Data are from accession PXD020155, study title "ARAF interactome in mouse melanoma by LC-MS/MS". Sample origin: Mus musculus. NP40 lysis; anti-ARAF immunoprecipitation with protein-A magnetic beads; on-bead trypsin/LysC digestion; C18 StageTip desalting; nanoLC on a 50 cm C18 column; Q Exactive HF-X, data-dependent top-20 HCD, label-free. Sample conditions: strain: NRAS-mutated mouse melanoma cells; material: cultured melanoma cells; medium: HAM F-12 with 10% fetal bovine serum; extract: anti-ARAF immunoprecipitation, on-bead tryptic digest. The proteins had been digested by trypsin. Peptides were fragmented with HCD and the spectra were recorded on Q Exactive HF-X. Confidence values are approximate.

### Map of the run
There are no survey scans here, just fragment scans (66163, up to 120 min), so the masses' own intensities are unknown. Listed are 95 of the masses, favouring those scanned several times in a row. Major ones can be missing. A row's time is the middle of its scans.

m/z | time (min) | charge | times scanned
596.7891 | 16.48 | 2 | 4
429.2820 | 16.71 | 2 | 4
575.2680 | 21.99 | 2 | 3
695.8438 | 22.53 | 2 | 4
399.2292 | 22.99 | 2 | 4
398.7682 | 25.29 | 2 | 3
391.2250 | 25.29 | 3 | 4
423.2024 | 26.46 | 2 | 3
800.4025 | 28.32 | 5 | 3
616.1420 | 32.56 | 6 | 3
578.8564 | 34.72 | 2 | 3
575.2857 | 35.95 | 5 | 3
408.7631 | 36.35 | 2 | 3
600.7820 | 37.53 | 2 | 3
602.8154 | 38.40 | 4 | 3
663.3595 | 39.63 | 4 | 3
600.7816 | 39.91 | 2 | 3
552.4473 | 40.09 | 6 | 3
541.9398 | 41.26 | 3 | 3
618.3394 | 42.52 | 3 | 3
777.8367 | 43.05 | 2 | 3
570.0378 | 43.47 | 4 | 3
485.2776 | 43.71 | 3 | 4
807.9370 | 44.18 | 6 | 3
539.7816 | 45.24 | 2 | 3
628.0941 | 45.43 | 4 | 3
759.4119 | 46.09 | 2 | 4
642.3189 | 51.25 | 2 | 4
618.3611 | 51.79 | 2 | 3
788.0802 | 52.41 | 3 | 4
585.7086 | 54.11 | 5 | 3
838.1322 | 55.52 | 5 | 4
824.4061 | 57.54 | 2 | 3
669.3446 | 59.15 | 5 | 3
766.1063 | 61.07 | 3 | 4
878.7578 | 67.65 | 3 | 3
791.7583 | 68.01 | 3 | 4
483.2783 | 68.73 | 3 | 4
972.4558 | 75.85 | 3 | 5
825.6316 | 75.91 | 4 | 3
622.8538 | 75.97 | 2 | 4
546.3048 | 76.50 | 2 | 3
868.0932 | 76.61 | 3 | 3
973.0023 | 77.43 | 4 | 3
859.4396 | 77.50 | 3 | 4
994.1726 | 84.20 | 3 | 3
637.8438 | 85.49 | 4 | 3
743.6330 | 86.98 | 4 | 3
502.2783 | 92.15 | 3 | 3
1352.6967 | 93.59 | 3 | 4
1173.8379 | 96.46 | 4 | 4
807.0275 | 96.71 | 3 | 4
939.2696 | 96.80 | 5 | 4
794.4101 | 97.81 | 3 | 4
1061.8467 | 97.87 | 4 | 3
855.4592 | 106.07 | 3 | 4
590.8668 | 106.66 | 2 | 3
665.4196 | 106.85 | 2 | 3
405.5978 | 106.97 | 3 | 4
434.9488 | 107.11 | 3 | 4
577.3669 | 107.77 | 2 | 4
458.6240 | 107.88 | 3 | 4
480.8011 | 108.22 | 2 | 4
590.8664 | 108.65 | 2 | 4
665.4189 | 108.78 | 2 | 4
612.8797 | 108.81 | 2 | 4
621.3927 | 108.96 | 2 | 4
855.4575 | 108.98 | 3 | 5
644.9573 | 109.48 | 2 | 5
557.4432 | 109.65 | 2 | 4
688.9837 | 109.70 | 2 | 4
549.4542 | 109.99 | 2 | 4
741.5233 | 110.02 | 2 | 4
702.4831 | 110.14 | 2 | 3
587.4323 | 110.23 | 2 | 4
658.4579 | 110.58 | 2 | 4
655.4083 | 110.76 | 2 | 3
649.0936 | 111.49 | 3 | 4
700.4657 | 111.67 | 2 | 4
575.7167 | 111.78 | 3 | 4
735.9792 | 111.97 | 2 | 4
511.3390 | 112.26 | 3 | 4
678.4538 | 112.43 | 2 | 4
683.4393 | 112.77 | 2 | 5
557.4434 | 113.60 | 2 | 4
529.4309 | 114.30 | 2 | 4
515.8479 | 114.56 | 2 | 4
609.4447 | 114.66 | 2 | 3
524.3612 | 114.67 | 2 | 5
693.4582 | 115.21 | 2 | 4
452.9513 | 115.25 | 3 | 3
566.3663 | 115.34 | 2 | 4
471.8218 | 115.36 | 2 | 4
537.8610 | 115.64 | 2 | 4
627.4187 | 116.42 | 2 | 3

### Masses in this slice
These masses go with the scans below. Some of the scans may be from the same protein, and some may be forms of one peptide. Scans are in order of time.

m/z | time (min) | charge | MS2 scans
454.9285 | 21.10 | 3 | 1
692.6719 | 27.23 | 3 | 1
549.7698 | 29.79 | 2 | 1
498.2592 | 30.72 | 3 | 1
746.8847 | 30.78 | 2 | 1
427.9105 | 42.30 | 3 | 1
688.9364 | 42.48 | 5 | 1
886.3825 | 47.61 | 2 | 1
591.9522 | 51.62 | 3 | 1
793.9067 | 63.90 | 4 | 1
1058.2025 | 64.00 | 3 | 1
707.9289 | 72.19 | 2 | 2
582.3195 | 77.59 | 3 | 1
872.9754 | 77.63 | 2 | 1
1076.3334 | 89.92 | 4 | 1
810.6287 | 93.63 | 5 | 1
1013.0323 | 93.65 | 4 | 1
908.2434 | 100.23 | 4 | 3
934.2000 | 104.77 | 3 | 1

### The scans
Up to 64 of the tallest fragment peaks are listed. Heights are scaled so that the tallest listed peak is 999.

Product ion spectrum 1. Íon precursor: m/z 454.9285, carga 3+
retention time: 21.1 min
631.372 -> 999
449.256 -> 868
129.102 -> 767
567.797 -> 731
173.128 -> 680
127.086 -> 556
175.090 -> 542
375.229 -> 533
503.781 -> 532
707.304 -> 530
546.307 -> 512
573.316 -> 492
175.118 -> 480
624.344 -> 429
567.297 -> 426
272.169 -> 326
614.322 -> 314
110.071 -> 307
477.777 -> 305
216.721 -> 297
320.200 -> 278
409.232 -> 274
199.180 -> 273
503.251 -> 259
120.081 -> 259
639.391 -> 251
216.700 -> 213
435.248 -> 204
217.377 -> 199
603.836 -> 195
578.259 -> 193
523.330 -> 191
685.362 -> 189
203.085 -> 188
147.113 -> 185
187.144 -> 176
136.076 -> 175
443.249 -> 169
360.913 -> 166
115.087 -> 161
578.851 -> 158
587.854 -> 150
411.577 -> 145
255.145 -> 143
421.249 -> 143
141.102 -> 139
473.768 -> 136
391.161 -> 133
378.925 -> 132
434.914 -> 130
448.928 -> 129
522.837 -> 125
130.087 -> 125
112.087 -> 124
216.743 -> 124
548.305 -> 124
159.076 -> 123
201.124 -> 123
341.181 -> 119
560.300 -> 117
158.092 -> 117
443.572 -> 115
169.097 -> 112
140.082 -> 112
Peak identities: 110.071 [immonium H], 112.087 [immonium R-NH3], 158.092 [y1-NH3], 173.128 [a2], 175.118 [y1], 201.124 [b2], 255.145 [y2-NH3], 272.169 [y2], 375.229 [y6^2], 409.232 [y3], 448.928 [precursor-H2O^3], 449.256 [precursor-NH3^3], 477.777 [b9^2], 503.781 [y9^2], 546.307 [b10^2], 548.305 [y4-NH3], 573.316 [y10-NH3^2], 614.322 [b6], 685.362 [b7]
Leading candidate: SLRGAEALRHPR (0.99)
Source protein: NFX1-type zinc finger-containing protein 1 (Znfx1, Q8R151)

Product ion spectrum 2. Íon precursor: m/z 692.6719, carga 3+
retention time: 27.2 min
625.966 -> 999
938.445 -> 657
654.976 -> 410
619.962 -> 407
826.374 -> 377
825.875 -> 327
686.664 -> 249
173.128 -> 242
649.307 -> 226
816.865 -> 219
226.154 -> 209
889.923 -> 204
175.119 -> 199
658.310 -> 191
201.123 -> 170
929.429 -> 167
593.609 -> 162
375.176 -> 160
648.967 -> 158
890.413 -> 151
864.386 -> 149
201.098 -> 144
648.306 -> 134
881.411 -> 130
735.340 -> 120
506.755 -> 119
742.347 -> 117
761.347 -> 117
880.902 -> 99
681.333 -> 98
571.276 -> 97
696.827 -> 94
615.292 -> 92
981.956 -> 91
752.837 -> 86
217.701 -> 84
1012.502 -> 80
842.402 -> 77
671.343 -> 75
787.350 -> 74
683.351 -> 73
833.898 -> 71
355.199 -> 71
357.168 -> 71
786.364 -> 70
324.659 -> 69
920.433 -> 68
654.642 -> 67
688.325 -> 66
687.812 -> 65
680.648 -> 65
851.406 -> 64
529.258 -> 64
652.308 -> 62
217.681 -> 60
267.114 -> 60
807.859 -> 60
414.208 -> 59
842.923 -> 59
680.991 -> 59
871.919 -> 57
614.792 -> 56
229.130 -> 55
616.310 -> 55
Peak identities: none
Leading candidate: unknown

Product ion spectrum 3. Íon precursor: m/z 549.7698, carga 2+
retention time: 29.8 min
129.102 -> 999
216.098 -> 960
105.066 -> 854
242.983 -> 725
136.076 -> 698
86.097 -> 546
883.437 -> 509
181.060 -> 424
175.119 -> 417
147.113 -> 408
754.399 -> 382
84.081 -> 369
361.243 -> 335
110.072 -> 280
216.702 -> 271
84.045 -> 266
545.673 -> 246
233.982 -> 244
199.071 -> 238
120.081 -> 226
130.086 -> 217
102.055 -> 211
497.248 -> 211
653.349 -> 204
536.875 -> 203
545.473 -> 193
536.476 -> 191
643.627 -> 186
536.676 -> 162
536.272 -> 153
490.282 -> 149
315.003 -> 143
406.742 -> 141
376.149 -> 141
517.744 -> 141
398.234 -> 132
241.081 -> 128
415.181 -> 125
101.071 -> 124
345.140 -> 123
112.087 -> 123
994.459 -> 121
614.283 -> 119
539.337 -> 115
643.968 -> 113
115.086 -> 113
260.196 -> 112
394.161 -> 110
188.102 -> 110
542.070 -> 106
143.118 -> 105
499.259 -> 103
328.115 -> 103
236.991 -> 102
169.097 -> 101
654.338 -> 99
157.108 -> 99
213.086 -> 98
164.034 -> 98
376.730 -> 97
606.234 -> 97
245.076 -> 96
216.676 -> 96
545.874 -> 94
Peak identities: 84.045 [immonium E-H2O], 84.081 [immonium K-NH3], 86.097 [immonium L/I], 101.071 [immonium Q], 102.055 [immonium E], 129.102 [y1-H2O], 130.086 [y1-NH3], 136.076 [immonium Y], 147.113 [y1], 188.102 [a2], 199.071 [b2-NH3], 216.098 [b2], 260.196 [y2], 328.115 [b3-NH3], 345.140 [b3], 361.243 [y3], 376.149 [internal ETY-H2O], 394.161 [internal ETY], 490.282 [y4], 497.248 [y8-H2O^2], 653.349 [y5], 754.399 [y6], 883.437 [y7], 994.459 [y8-NH3]
Leading candidate: SQETYETLK (0.99)
Source protein: High affinity immunoglobulin epsilon receptor subunit gamma (Fcer1g, P20491)

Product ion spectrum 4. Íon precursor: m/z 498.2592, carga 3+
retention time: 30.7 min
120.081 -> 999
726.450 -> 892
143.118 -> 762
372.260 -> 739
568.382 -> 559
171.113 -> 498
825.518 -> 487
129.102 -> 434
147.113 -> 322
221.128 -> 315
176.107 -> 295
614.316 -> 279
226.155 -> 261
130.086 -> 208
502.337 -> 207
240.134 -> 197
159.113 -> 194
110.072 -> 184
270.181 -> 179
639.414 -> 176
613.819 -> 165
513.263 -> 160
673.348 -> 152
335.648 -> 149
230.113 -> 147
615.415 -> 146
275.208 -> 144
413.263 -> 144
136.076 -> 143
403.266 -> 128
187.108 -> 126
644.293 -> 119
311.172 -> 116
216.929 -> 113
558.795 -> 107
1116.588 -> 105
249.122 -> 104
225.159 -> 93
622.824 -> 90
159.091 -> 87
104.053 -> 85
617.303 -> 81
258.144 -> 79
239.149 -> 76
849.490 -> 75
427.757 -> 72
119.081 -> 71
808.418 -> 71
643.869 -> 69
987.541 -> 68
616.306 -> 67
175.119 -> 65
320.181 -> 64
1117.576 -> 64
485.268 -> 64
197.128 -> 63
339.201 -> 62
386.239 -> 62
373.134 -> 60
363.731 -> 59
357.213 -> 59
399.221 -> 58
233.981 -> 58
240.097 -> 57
Peak identities: 120.081 [immonium F], 129.102 [y1-H2O], 130.086 [y1-NH3], 147.113 [y1], 221.128 [a2], 249.122 [b2], 275.208 [y2], 363.731 [y6-NH3^2], 373.134 [internal QED], 386.239 [y3-NH3], 403.266 [y3], 427.757 [y7-H2O^2], 485.268 [y8-H2O^2], 502.337 [y4], 558.795 [y9^2], 613.819 [y10-H2O^2], 614.316 [y10-NH3^2], 615.415 [y5], 622.824 [y10^2], 673.348 [y11^2], 726.450 [y6-NH3], 987.541 [y8], 1116.588 [y9]
Leading candidate: FTQEDEQLVQKK (0.99)
Source protein: NFX1-type zinc finger-containing protein 1 (Znfx1, Q8R151)

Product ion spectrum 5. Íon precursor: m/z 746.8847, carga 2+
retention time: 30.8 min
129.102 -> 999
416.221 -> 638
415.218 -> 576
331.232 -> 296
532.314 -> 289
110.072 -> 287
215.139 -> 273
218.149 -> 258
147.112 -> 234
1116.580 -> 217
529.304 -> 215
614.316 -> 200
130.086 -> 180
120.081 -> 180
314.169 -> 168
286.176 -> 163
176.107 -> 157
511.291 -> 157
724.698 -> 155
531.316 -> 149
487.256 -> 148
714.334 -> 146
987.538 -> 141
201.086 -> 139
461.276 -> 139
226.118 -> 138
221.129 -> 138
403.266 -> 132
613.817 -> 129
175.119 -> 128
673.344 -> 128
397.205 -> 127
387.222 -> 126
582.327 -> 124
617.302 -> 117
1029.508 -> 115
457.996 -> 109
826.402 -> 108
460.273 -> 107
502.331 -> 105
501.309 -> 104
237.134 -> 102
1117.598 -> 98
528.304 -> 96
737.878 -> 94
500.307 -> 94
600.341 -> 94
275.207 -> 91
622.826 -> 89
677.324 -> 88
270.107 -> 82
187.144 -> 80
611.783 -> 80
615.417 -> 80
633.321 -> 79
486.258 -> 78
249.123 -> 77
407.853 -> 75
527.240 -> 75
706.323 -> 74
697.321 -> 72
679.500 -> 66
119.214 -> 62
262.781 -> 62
Same neutral mass as scan 4, at another charge and at about the same time. Shared peaks include scan 4's y2, y3, y4, y5, y8, y9, y10^2 and y11^2.
Peak identities: 120.081 [immonium F], 129.102 [y1-H2O], 130.086 [y1-NH3], 147.112 [y1], 221.129 [a2], 249.123 [b2], 275.207 [y2], 403.266 [y3], 502.331 [y4], 613.817 [y10-H2O^2], 614.316 [y10-NH3^2], 615.417 [y5], 622.826 [y10^2], 673.344 [y11^2], 737.878 [precursor-H2O^2], 987.538 [y8], 1116.580 [y9]
Leading candidate: FTQEDEQLVQKK (0.99)
Source protein: NFX1-type zinc finger-containing protein 1 (Znfx1, Q8R151)

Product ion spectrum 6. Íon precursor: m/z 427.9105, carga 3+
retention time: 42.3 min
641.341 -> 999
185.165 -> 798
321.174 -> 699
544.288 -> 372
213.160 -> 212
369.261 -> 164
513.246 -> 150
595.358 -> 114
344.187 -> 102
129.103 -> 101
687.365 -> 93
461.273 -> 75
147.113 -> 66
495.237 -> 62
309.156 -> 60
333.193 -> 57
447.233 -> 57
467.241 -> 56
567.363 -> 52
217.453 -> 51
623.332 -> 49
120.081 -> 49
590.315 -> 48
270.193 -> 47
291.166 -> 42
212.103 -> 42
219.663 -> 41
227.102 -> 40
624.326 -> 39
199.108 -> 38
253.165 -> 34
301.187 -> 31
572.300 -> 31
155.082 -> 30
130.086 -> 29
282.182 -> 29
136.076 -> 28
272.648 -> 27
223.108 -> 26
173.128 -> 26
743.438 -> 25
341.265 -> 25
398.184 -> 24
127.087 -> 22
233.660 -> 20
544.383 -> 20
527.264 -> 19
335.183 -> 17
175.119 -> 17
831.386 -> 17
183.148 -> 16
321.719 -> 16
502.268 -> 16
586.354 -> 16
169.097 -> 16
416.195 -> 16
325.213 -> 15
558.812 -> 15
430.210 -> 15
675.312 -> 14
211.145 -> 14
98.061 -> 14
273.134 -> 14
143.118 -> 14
Peak identities: 127.087 [b2-NH3^2], 129.103 [y1-H2O], 130.086 [y1-NH3], 147.113 [y1], 233.660 [b4^2], 253.165 [b2-NH3], 270.193 [b2], 291.166 [y3], 335.183 [y7-H2O^2], 341.265 [a3], 344.187 [y7^2], 369.261 [b3], 461.273 [y5], 567.363 [a5], 572.300 [y6-H2O], 590.315 [y6], 595.358 [b5], 687.365 [y7]
Leading candidate: LRVPEPEGLGSK (0.99)
Source protein: Isoform PLEC-1A of Plectin (Plec, Q9QXS1-3)

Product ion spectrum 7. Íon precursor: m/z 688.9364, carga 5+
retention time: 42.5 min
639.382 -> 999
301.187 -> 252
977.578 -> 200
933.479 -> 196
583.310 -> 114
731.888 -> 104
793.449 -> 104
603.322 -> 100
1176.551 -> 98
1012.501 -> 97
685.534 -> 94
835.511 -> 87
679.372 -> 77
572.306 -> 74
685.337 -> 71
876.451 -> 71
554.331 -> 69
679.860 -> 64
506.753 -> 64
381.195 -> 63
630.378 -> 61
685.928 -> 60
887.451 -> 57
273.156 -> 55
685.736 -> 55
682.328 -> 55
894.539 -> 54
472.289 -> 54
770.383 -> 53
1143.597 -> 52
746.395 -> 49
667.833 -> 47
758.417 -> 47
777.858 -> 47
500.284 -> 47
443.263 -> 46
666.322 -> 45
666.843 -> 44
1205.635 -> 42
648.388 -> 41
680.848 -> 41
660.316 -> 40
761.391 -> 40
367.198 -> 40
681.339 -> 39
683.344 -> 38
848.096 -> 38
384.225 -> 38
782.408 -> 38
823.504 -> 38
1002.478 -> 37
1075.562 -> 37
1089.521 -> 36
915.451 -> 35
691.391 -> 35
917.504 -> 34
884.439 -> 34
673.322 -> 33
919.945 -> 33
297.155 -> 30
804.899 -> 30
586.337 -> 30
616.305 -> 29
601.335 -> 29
Peak identities: 381.195 [b3], 506.753 [y9^2], 583.310 [y5-H2O], 601.335 [y5], 660.316 [b16^3], 685.337 [precursor-H2O^5], 685.534 [precursor-NH3^5], 685.736 [precursor-NH3^5 13C], 731.888 [y13^2], 761.391 [b6], 777.858 [b13^2], 782.408 [y14^2], 915.451 [y8], 1012.501 [y9]
Leading candidate: SHRPPWSSDTFQQWHTPPQKPGEQPQQTK (0.90)
Source protein: NFX1-type zinc finger-containing protein 1 (Znfx1, Q8R151)

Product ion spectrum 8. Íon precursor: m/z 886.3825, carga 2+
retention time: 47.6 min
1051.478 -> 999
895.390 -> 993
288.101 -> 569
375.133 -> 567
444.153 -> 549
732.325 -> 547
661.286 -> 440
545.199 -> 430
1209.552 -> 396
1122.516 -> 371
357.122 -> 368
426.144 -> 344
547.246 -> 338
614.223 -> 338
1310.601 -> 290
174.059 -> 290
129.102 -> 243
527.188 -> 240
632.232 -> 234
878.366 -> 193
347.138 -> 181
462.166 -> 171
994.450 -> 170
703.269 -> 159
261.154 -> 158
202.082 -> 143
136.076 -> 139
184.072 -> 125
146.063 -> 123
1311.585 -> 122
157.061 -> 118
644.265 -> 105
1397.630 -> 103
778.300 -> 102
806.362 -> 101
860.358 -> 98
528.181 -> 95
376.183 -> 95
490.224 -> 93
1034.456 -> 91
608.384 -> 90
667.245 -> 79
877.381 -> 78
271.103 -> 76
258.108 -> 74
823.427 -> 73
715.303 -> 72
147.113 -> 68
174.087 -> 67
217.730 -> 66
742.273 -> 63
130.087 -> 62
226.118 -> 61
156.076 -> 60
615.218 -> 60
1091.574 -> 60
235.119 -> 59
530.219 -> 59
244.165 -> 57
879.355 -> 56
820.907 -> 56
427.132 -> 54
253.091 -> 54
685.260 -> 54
Peak identities: 129.102 [y1-H2O], 130.087 [y1-NH3], 136.076 [immonium Y], 146.063 [a1], 147.113 [y1], 174.059 [b1], 174.087 [internal NS-CO], 184.072 [internal NS-H2O], 202.082 [internal NS], 261.154 [y2], 288.101 [b2], 347.138 [a3], 357.122 [b3-H2O], 375.133 [b3], 376.183 [y3], 444.153 [b4-H2O], 462.166 [b4], 490.224 [y4], 530.219 [y5-NH3], 545.199 [b5-H2O], 547.246 [y5], 632.232 [b6-H2O], 644.265 [y6-NH3], 661.286 [y6], 703.269 [b7-H2O], 715.303 [y7-NH3], 732.325 [y7], 778.300 [b8], 877.381 [b9], 878.366 [y8-NH3], 895.390 [y8], 994.450 [y9], 1034.456 [y10-NH3], 1051.478 [y10], 1122.516 [y11], 1209.552 [y12], 1310.601 [y13], 1397.630 [y14]
Leading candidate: (+42.01)-MNSSTSAGVYANGNDNK (0.99)
Source protein: Polypyrimidine tract-binding protein 3 (Ptbp3, Q8BHD7)

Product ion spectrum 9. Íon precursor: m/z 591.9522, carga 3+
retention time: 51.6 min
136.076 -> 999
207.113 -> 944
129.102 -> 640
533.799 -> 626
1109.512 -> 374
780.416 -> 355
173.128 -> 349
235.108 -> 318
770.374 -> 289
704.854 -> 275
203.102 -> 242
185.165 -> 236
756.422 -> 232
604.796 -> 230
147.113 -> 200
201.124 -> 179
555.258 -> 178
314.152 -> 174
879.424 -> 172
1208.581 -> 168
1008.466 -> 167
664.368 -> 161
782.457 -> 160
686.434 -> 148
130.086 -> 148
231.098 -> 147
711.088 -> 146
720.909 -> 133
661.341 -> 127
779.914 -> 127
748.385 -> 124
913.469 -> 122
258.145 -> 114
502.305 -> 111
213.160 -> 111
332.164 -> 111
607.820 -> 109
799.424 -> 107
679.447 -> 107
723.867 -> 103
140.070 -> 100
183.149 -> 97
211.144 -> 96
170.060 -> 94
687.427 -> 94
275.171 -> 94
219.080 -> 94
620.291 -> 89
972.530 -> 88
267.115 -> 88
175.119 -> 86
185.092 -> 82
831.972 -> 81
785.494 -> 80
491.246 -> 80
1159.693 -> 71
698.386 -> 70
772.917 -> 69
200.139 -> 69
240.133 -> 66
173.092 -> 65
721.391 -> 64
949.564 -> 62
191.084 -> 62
Peak identities: 129.102 [y1-H2O], 130.086 [y1-NH3], 136.076 [immonium Y], 147.113 [y1], 173.128 [internal SI-CO], 185.165 [internal IV-CO], 191.084 [internal MS-CO], 201.124 [internal SI], 203.102 [internal TE-CO], 207.113 [a2], 213.160 [internal IV], 219.080 [internal MS], 231.098 [internal TE], 235.108 [b2], 258.145 [y2-NH3], 275.171 [y2], 314.152 [internal MSI-H2O], 332.164 [internal MSI], 491.246 [y4], 555.258 [y9^2], 604.796 [y10^2], 620.291 [y5], 661.341 [y11^2], 704.854 [y12^2], 748.385 [y6], 770.374 [y13^2], 879.424 [y7], 1008.466 [y8], 1109.512 [y9], 1208.581 [y10]
Leading candidate: AYMSIVTEMKESEQK (0.99)
Source protein: NFX1-type zinc finger-containing protein 1 (Znfx1, Q8R151)

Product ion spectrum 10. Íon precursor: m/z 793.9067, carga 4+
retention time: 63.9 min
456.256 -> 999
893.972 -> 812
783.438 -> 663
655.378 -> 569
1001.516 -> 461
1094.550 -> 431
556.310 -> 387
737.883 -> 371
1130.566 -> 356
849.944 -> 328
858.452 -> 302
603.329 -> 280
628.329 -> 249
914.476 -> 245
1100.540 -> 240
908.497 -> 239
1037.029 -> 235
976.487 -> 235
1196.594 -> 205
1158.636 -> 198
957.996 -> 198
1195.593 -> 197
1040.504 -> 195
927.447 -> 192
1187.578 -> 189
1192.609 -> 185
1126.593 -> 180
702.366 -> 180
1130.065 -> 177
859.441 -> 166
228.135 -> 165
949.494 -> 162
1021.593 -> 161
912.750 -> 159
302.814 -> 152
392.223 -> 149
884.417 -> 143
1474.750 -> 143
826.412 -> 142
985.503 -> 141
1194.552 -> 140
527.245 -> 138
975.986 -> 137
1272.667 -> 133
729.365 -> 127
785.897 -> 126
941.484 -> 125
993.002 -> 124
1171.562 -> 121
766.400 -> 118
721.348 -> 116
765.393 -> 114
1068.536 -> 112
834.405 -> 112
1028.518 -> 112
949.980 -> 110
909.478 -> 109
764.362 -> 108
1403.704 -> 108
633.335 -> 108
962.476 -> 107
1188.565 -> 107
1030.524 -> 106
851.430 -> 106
Peak identities: 228.135 [internal VQ], 392.223 [b7^2], 556.310 [b5], 628.329 [y11-NH3^2], 655.378 [b6], 702.366 [y12^2], 729.365 [b14^2], 737.883 [y13^2], 766.400 [b7-NH3], 783.438 [b7], 785.897 [y14-NH3^2], 849.944 [b16^2], 858.452 [y15^2], 893.972 [y16^2], 908.497 [y8], 914.476 [b8], 949.494 [y17-NH3^2], 957.996 [y17^2], 985.503 [b9], 993.002 [y18-NH3^2], 1001.516 [y18^2], 1021.593 [y9], 1028.518 [y19-NH3^2], 1037.029 [y19^2], 1094.550 [y20^2], 1100.540 [b10], 1130.065 [y21^2], 1130.566 [y21^2 13C], 1158.636 [y10], 1171.562 [b11], 1195.593 [y22^2], 1196.594 [b23-NH3^2], 1272.667 [y11], 1403.704 [y12], 1474.750 [y13]
Leading candidate: KENALVQMADASQAQLAMNHLSGQRLYGK (0.99)
Source protein: Polypyrimidine tract-binding protein 3 (Ptbp3, Q8BHD7)

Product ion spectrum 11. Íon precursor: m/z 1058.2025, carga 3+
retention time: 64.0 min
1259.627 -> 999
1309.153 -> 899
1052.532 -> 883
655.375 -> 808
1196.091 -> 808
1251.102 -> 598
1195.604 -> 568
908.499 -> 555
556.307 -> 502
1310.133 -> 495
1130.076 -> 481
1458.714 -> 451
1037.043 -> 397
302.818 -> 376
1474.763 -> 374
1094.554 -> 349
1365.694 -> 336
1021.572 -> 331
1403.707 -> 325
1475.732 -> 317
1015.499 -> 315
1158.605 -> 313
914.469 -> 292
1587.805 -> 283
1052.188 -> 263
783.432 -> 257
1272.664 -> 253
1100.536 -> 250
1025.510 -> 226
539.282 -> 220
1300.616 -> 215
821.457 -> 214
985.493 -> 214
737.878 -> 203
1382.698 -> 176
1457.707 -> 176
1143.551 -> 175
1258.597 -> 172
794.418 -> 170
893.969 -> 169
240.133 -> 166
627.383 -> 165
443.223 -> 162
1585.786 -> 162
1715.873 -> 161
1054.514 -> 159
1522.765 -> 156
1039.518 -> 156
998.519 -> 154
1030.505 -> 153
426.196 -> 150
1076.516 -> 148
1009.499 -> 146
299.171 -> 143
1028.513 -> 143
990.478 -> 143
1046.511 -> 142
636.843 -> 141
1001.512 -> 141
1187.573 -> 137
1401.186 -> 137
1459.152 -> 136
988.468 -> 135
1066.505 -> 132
The same neutral mass as scan 10, in a different charge state and at about the same time. Shared peaks include that scan's y13, y13^2, y16^2, y18^2, y19^2, y20^2, y21^2 and y22^2.
Peak identities: 240.133 [b2-H2O], 299.171 [internal NAL], 426.196 [b4-NH3], 443.223 [b4], 539.282 [b5-NH3], 556.307 [b5], 627.383 [a6], 636.843 [y11^2], 655.375 [b6], 737.878 [y13^2], 783.432 [b7], 794.418 [y14^2], 821.457 [y7], 893.969 [y16^2], 908.499 [y8], 914.469 [b8], 1001.512 [y18^2], 1015.499 [y28^3], 1021.572 [y9], 1028.513 [y19-NH3^2], 1037.043 [y19^2], 1052.188 [precursor-H2O^3], 1052.532 [precursor-NH3^3], 1076.516 [b20^2], 1094.554 [y20^2], 1100.536 [b10], 1130.076 [y21^2], 1195.604 [y22^2], 1196.091 [b23-H2O^2], 1251.102 [y23-NH3^2], 1258.597 [b12], 1259.627 [y23^2], 1272.664 [y11], 1300.616 [y24-NH3^2], 1309.153 [y24^2], 1365.694 [y25^2], 1401.186 [y26^2], 1403.707 [y12], 1457.707 [b14], 1474.763 [y13], 1522.765 [y28^2], 1585.786 [b15], 1715.873 [y15]
Leading candidate: KENALVQMADASQAQLAMNHLSGQRLYGK (0.99)
Source protein: Polypyrimidine tract-binding protein 3 (Ptbp3, Q8BHD7)

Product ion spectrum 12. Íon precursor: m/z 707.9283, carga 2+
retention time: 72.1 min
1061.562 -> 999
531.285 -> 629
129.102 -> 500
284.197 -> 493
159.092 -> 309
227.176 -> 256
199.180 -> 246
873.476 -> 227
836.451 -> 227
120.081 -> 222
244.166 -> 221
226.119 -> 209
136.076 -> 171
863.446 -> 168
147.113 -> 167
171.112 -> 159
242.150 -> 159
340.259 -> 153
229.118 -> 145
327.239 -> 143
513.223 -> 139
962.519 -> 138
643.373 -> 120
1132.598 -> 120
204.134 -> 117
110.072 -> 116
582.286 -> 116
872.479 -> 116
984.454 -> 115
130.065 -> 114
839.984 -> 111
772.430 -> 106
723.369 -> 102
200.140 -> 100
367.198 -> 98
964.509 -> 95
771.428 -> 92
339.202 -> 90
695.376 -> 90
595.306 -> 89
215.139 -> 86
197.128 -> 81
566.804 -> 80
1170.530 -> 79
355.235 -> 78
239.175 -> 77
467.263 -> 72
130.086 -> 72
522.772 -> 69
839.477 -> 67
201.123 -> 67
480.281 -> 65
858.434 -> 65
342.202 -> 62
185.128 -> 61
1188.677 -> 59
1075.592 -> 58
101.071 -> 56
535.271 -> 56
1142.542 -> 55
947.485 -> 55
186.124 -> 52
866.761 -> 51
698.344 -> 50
Peak identities: 101.071 [immonium Q], 129.102 [y1-H2O], 130.086 [y1-NH3], 147.113 [y1], 199.180 [a2], 227.176 [b2], 340.259 [b3], 535.271 [y5], 863.446 [y8], 962.519 [y9], 1075.592 [y10], 1188.677 [y11]
Leading candidate: LILLVTQVTASEK (0.90)
Source protein: WD repeat-containing protein 43 (Wdr43, Q6ZQL4)
Probably mixed in: LGLAPQIQDLYGK/2 at m/z 708.40, with 171.112 [b2], 204.134 [y2], 284.197 [b3], 355.235 [b4], 367.198 [y3], 480.281 [y4], 595.306 [y5], 723.369 [y6], 836.451 [y7], 964.509 [y8], 1061.562 [y9], 1132.598 [y10]

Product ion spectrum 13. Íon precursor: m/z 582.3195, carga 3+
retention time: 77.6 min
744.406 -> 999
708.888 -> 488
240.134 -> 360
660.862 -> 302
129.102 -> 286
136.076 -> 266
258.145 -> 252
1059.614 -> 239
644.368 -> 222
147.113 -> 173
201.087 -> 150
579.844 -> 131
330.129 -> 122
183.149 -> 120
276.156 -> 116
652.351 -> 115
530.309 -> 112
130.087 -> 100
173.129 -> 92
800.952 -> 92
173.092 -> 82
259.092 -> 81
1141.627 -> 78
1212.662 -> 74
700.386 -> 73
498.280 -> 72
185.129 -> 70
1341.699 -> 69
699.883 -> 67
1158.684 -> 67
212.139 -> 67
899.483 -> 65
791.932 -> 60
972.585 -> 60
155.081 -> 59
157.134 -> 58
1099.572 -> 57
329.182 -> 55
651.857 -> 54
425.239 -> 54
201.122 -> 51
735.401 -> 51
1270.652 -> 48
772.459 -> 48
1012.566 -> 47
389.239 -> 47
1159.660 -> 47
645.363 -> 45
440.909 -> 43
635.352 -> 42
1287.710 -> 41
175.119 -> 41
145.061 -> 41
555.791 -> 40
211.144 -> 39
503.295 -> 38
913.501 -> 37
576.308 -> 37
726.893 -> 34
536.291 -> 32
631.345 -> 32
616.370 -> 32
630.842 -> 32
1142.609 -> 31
Peak identities: 129.102 [y1-H2O], 130.087 [y1-NH3], 145.061 [b2], 147.113 [y1], 157.134 [internal IA-CO], 173.092 [internal AE-CO], 173.129 [internal SI-CO], 185.129 [internal IA], 201.087 [internal AE], 201.122 [internal SI], 240.134 [b3-H2O], 258.145 [b3], 259.092 [internal EE], 276.156 [y2], 329.182 [b4], 330.129 [internal AEE], 389.239 [y3], 530.309 [y9^2], 579.844 [y10^2], 616.370 [y5], 644.368 [y11^2], 699.883 [y12-H2O^2], 700.386 [y12-H2O^2 13C], 708.888 [y12^2], 726.893 [b14-NH3^2], 735.401 [b14^2], 744.406 [y13^2], 800.952 [y14^2], 972.585 [y8], 1059.614 [y9], 1158.684 [y10]
Leading candidate: GSIAEEVSSIRNILEK (0.99)
Source protein: NFX1-type zinc finger-containing protein 1 (Znfx1, Q8R151)

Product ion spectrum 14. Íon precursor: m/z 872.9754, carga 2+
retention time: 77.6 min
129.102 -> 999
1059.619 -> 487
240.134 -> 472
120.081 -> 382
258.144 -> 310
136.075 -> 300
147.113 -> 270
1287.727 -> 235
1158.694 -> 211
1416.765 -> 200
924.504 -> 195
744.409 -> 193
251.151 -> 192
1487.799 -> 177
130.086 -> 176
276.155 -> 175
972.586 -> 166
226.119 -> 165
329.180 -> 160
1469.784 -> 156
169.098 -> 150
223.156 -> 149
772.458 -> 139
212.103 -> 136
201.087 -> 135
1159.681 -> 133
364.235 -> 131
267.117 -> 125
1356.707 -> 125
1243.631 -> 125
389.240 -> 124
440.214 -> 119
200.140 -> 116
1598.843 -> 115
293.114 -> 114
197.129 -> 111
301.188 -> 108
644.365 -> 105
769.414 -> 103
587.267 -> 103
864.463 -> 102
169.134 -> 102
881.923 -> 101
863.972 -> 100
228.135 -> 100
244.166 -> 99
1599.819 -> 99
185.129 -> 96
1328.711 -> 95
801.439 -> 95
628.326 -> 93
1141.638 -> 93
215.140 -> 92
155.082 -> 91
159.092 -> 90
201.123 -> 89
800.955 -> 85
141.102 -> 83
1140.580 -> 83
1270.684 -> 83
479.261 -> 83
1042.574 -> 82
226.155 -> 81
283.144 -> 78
Same neutral mass as scan 13, in a different charge state and at about the same time. The peaks in common include that scan's y2, y3, y8, y9, y10, y11^2, y13^2 and y14^2.
Peak identities: 129.102 [y1-H2O], 130.086 [y1-NH3], 147.113 [y1], 185.129 [internal IA], 200.140 [internal NI-CO], 201.087 [internal AE], 201.123 [internal SI], 228.135 [internal NI], 240.134 [b3-H2O], 258.144 [b3], 276.155 [y2], 301.188 [a4], 329.180 [b4], 389.240 [y3], 440.214 [b5-H2O], 587.267 [b6], 644.365 [y11^2], 744.409 [y13^2], 772.458 [y6], 800.955 [y14^2], 863.972 [precursor-H2O^2], 864.463 [precursor-NH3^2], 972.586 [y8], 1042.574 [y9-NH3], 1059.619 [y9], 1141.638 [y10-NH3], 1158.694 [y10], 1243.631 [b12], 1270.684 [y11-NH3], 1287.727 [y11], 1328.711 [a13], 1356.707 [b13], 1416.765 [y12], 1469.784 [b14], 1487.799 [y13], 1598.843 [b15]
Leading candidate: GSIAEEVSSIRNILEK (0.99)
Source protein: NFX1-type zinc finger-containing protein 1 (Znfx1, Q8R151)

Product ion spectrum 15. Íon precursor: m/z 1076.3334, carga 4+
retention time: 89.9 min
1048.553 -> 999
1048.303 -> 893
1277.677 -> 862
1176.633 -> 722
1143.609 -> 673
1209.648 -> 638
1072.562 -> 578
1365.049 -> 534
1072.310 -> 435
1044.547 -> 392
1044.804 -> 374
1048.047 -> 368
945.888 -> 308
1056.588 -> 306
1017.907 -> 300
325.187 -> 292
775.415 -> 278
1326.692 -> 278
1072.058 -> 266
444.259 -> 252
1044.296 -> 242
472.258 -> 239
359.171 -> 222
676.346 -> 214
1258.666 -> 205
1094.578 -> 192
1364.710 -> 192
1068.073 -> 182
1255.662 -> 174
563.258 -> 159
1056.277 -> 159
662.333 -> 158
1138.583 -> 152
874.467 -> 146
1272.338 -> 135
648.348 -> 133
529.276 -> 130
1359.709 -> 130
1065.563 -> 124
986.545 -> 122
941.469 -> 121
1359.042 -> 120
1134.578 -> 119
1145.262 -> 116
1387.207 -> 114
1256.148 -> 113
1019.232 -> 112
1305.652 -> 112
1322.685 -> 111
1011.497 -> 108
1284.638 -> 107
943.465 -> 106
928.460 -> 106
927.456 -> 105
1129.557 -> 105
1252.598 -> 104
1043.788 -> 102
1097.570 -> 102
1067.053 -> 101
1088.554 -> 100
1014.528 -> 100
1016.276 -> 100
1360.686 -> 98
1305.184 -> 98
Peak identities: none
Leading candidate: none found

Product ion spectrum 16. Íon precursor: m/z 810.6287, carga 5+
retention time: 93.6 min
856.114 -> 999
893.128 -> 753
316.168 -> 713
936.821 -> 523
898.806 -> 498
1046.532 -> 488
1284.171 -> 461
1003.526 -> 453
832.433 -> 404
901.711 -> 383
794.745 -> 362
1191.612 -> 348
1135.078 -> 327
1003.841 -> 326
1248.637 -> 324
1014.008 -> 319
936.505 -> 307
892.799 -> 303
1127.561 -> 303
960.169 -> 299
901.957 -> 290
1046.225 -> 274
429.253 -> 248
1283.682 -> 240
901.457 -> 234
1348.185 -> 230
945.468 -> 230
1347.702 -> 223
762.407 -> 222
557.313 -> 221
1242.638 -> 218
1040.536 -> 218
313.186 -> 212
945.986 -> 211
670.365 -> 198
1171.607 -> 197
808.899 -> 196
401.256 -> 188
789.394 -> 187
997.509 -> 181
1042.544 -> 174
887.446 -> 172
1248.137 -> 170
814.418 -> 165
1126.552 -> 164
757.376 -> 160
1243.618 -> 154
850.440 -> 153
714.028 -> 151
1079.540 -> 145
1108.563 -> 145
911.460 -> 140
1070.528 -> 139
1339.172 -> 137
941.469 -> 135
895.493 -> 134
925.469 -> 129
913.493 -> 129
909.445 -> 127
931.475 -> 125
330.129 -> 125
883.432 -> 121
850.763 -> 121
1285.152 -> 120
Peak identities: 313.186 [internal AIQ], 316.168 [b3], 330.129 [internal EEA], 401.256 [a4], 429.253 [b4], 557.313 [b5], 714.028 [y18^3], 762.407 [y13^2], 794.745 [y20^3], 832.433 [y21^3], 856.114 [y22^3], 895.493 [b9-H2O], 898.806 [y23^3], 936.505 [y24^3], 945.468 [y16^2], 960.169 [y25^3], 1014.008 [y17^2], 1042.544 [b10], 1070.528 [y18^2], 1126.552 [y19-NH3^2], 1135.078 [y19^2], 1171.607 [b11], 1191.612 [y20^2], 1242.638 [b12], 1248.137 [y21^2], 1248.637 [y21^2 13C], 1283.682 [y22^2], 1339.172 [y23-NH3^2], 1347.702 [y23^2]
Leading candidate: MALIQLGSVEEAIQALIELHNHDLGENHHLRVSFSK (0.90)
Source protein: Polypyrimidine tract-binding protein 3 (Ptbp3, Q8BHD7)

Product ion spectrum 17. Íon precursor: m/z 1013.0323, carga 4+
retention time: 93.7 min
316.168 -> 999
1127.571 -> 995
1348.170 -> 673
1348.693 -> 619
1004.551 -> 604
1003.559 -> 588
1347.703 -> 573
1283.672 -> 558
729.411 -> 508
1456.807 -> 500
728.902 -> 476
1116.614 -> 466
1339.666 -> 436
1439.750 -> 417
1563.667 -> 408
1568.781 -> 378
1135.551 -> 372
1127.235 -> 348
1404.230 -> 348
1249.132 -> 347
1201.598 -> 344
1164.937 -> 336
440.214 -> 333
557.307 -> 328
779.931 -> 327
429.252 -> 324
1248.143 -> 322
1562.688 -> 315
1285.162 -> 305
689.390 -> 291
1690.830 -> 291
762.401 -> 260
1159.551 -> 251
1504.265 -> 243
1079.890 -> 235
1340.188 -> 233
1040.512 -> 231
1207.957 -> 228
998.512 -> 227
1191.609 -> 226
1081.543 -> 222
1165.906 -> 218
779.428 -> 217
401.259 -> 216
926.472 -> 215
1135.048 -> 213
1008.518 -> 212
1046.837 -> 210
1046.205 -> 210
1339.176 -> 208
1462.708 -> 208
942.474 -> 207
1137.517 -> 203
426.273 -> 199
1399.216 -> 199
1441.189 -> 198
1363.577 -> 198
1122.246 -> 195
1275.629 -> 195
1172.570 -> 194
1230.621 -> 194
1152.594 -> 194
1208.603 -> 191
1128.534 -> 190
Same neutral mass as scan 16, in a different charge state and at about the same time. The peaks in common include that scan's b3, b4, b5, y13^2, y20^2, y21^2, y22^2 and y23^2.
Peak identities: 316.168 [b3], 429.252 [b4], 557.307 [b5], 762.401 [y13^2], 942.474 [b26^3], 1008.518 [precursor-H2O^4], 1046.205 [y27^3], 1127.235 [y30^3], 1127.571 [y30^3 13C], 1135.048 [y19^2], 1135.551 [y19^2 13C], 1164.937 [y31^3], 1191.609 [y20^2], 1248.143 [y21^2], 1283.672 [y22^2], 1339.176 [y23-NH3^2], 1340.188 [b25-NH3^2], 1347.703 [y23^2], 1348.693 [b25^2], 1404.230 [y24^2], 1439.750 [y25^2], 1504.265 [y26^2], 1568.781 [y27^2]
Leading candidate: MALIQLGSVEEAIQALIELHNHDLGENHHLRVSFSK (0.90)
Source protein: Polypyrimidine tract-binding protein 3 (Ptbp3, Q8BHD7)

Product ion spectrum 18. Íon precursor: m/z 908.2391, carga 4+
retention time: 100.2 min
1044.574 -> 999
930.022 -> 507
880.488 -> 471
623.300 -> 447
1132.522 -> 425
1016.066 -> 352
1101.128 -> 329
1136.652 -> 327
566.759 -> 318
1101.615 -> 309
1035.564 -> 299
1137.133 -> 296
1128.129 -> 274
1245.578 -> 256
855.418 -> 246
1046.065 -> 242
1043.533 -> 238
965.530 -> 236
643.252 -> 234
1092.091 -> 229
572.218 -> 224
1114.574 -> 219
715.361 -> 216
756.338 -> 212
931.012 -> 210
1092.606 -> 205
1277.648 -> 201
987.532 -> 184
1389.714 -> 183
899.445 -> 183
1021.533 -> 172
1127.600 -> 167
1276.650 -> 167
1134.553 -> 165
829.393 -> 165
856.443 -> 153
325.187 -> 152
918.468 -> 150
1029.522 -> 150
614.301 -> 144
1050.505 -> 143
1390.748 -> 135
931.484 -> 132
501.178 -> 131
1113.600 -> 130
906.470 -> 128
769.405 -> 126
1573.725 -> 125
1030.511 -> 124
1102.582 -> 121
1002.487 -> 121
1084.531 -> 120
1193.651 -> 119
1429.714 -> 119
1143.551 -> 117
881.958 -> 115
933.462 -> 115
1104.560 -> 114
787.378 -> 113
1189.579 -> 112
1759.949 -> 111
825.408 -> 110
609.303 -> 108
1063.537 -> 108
Peak identities: 566.759 [b11^2], 614.301 [b12-H2O^2], 623.300 [b12^2], 715.361 [b14^2], 880.488 [y16^2], 930.022 [y17^2], 965.530 [y18^2], 987.532 [b29^3], 1016.066 [y19^2], 1035.564 [y20-H2O^2], 1044.574 [y20^2], 1092.606 [y21-NH3^2], 1101.128 [y21^2], 1113.600 [y10], 1128.129 [y22-NH3^2], 1132.522 [b11], 1245.578 [b12], 1276.650 [y11], 1277.648 [y11 13C], 1429.714 [b14], 1759.949 [y16]
Leading candidate: SEVTGTKDQADLLALGTAVGSILLYSTVRGELHSK (0.90)
Source protein: WD repeat-containing protein 43 (Wdr43, Q6ZQL4)

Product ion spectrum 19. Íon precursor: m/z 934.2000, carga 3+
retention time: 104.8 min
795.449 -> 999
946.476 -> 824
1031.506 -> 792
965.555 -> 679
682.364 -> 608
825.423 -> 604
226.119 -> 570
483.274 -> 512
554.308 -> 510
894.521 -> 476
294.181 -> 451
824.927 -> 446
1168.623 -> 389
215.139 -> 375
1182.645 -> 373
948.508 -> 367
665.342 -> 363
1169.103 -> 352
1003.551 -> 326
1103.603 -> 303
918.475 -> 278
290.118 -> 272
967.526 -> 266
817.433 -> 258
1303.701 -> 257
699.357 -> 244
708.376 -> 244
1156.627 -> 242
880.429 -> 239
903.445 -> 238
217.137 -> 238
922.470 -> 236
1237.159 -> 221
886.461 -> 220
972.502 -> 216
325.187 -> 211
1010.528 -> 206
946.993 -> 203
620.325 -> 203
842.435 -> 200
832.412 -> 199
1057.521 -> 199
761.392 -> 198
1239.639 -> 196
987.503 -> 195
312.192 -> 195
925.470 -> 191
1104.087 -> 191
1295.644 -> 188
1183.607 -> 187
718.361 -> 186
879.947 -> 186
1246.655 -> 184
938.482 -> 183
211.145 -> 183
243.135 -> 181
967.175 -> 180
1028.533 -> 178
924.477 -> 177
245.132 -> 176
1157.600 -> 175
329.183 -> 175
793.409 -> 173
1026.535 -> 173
Peak identities: none
Leading candidate: unassigned

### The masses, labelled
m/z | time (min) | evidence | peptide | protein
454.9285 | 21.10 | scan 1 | SLRGAEALRHPR | Znfx1
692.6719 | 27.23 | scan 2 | unknown | -
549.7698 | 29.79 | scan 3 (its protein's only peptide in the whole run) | SQETYETLK | Fcer1g (rests on one peptide)
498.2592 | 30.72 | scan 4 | FTQEDEQLVQKK | Znfx1
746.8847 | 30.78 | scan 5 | FTQEDEQLVQKK | Znfx1
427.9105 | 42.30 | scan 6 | LRVPEPEGLGSK | Plec
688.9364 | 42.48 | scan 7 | SHRPPWSSDTFQQWHTPPQKPGEQPQQTK | Znfx1
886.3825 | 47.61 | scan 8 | (+42.01)-MNSSTSAGVYANGNDNK | Ptbp3
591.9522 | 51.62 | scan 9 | AYMSIVTEMKESEQK | Znfx1
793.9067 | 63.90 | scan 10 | KENALVQMADASQAQLAMNHLSGQRLYGK | Ptbp3
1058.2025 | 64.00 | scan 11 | KENALVQMADASQAQLAMNHLSGQRLYGK | Ptbp3
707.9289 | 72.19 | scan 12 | LILLVTQVTASEK | Wdr43
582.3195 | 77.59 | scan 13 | GSIAEEVSSIRNILEK | Znfx1
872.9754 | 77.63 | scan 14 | GSIAEEVSSIRNILEK | Znfx1
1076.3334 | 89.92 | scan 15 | unknown | -
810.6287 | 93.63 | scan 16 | MALIQLGSVEEAIQALIELHNHDLGENHHLRVSFSK | Ptbp3
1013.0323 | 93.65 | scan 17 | MALIQLGSVEEAIQALIELHNHDLGENHHLRVSFSK | Ptbp3
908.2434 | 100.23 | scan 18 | SEVTGTKDQADLLALGTAVGSILLYSTVRGELHSK | Wdr43
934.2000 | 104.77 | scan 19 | unknown | -

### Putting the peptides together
- Scans 1, 4, 5, 7, 9, 13 and 14: 5 peptides of NFX1-type zinc finger-containing protein 1 (Znfx1, Q8R151). These scans cover residues 107-135, 563-574, 707-721, 1773-1788 and 1792-1803 of its 1909 residues.
- Scans 8, 10, 11, 16 and 17: 3 peptides of Polypyrimidine tract-binding protein 3 (Ptbp3, Q8BHD7). These scans cover residues 1-17, 366-394 and 485-520 of its 523 residues.
- Scans 12 and 18: 2 peptides of WD repeat-containing protein 43 (Wdr43, Q6ZQL4). These scans cover residues 85-119 and 570-582 of its 677 residues.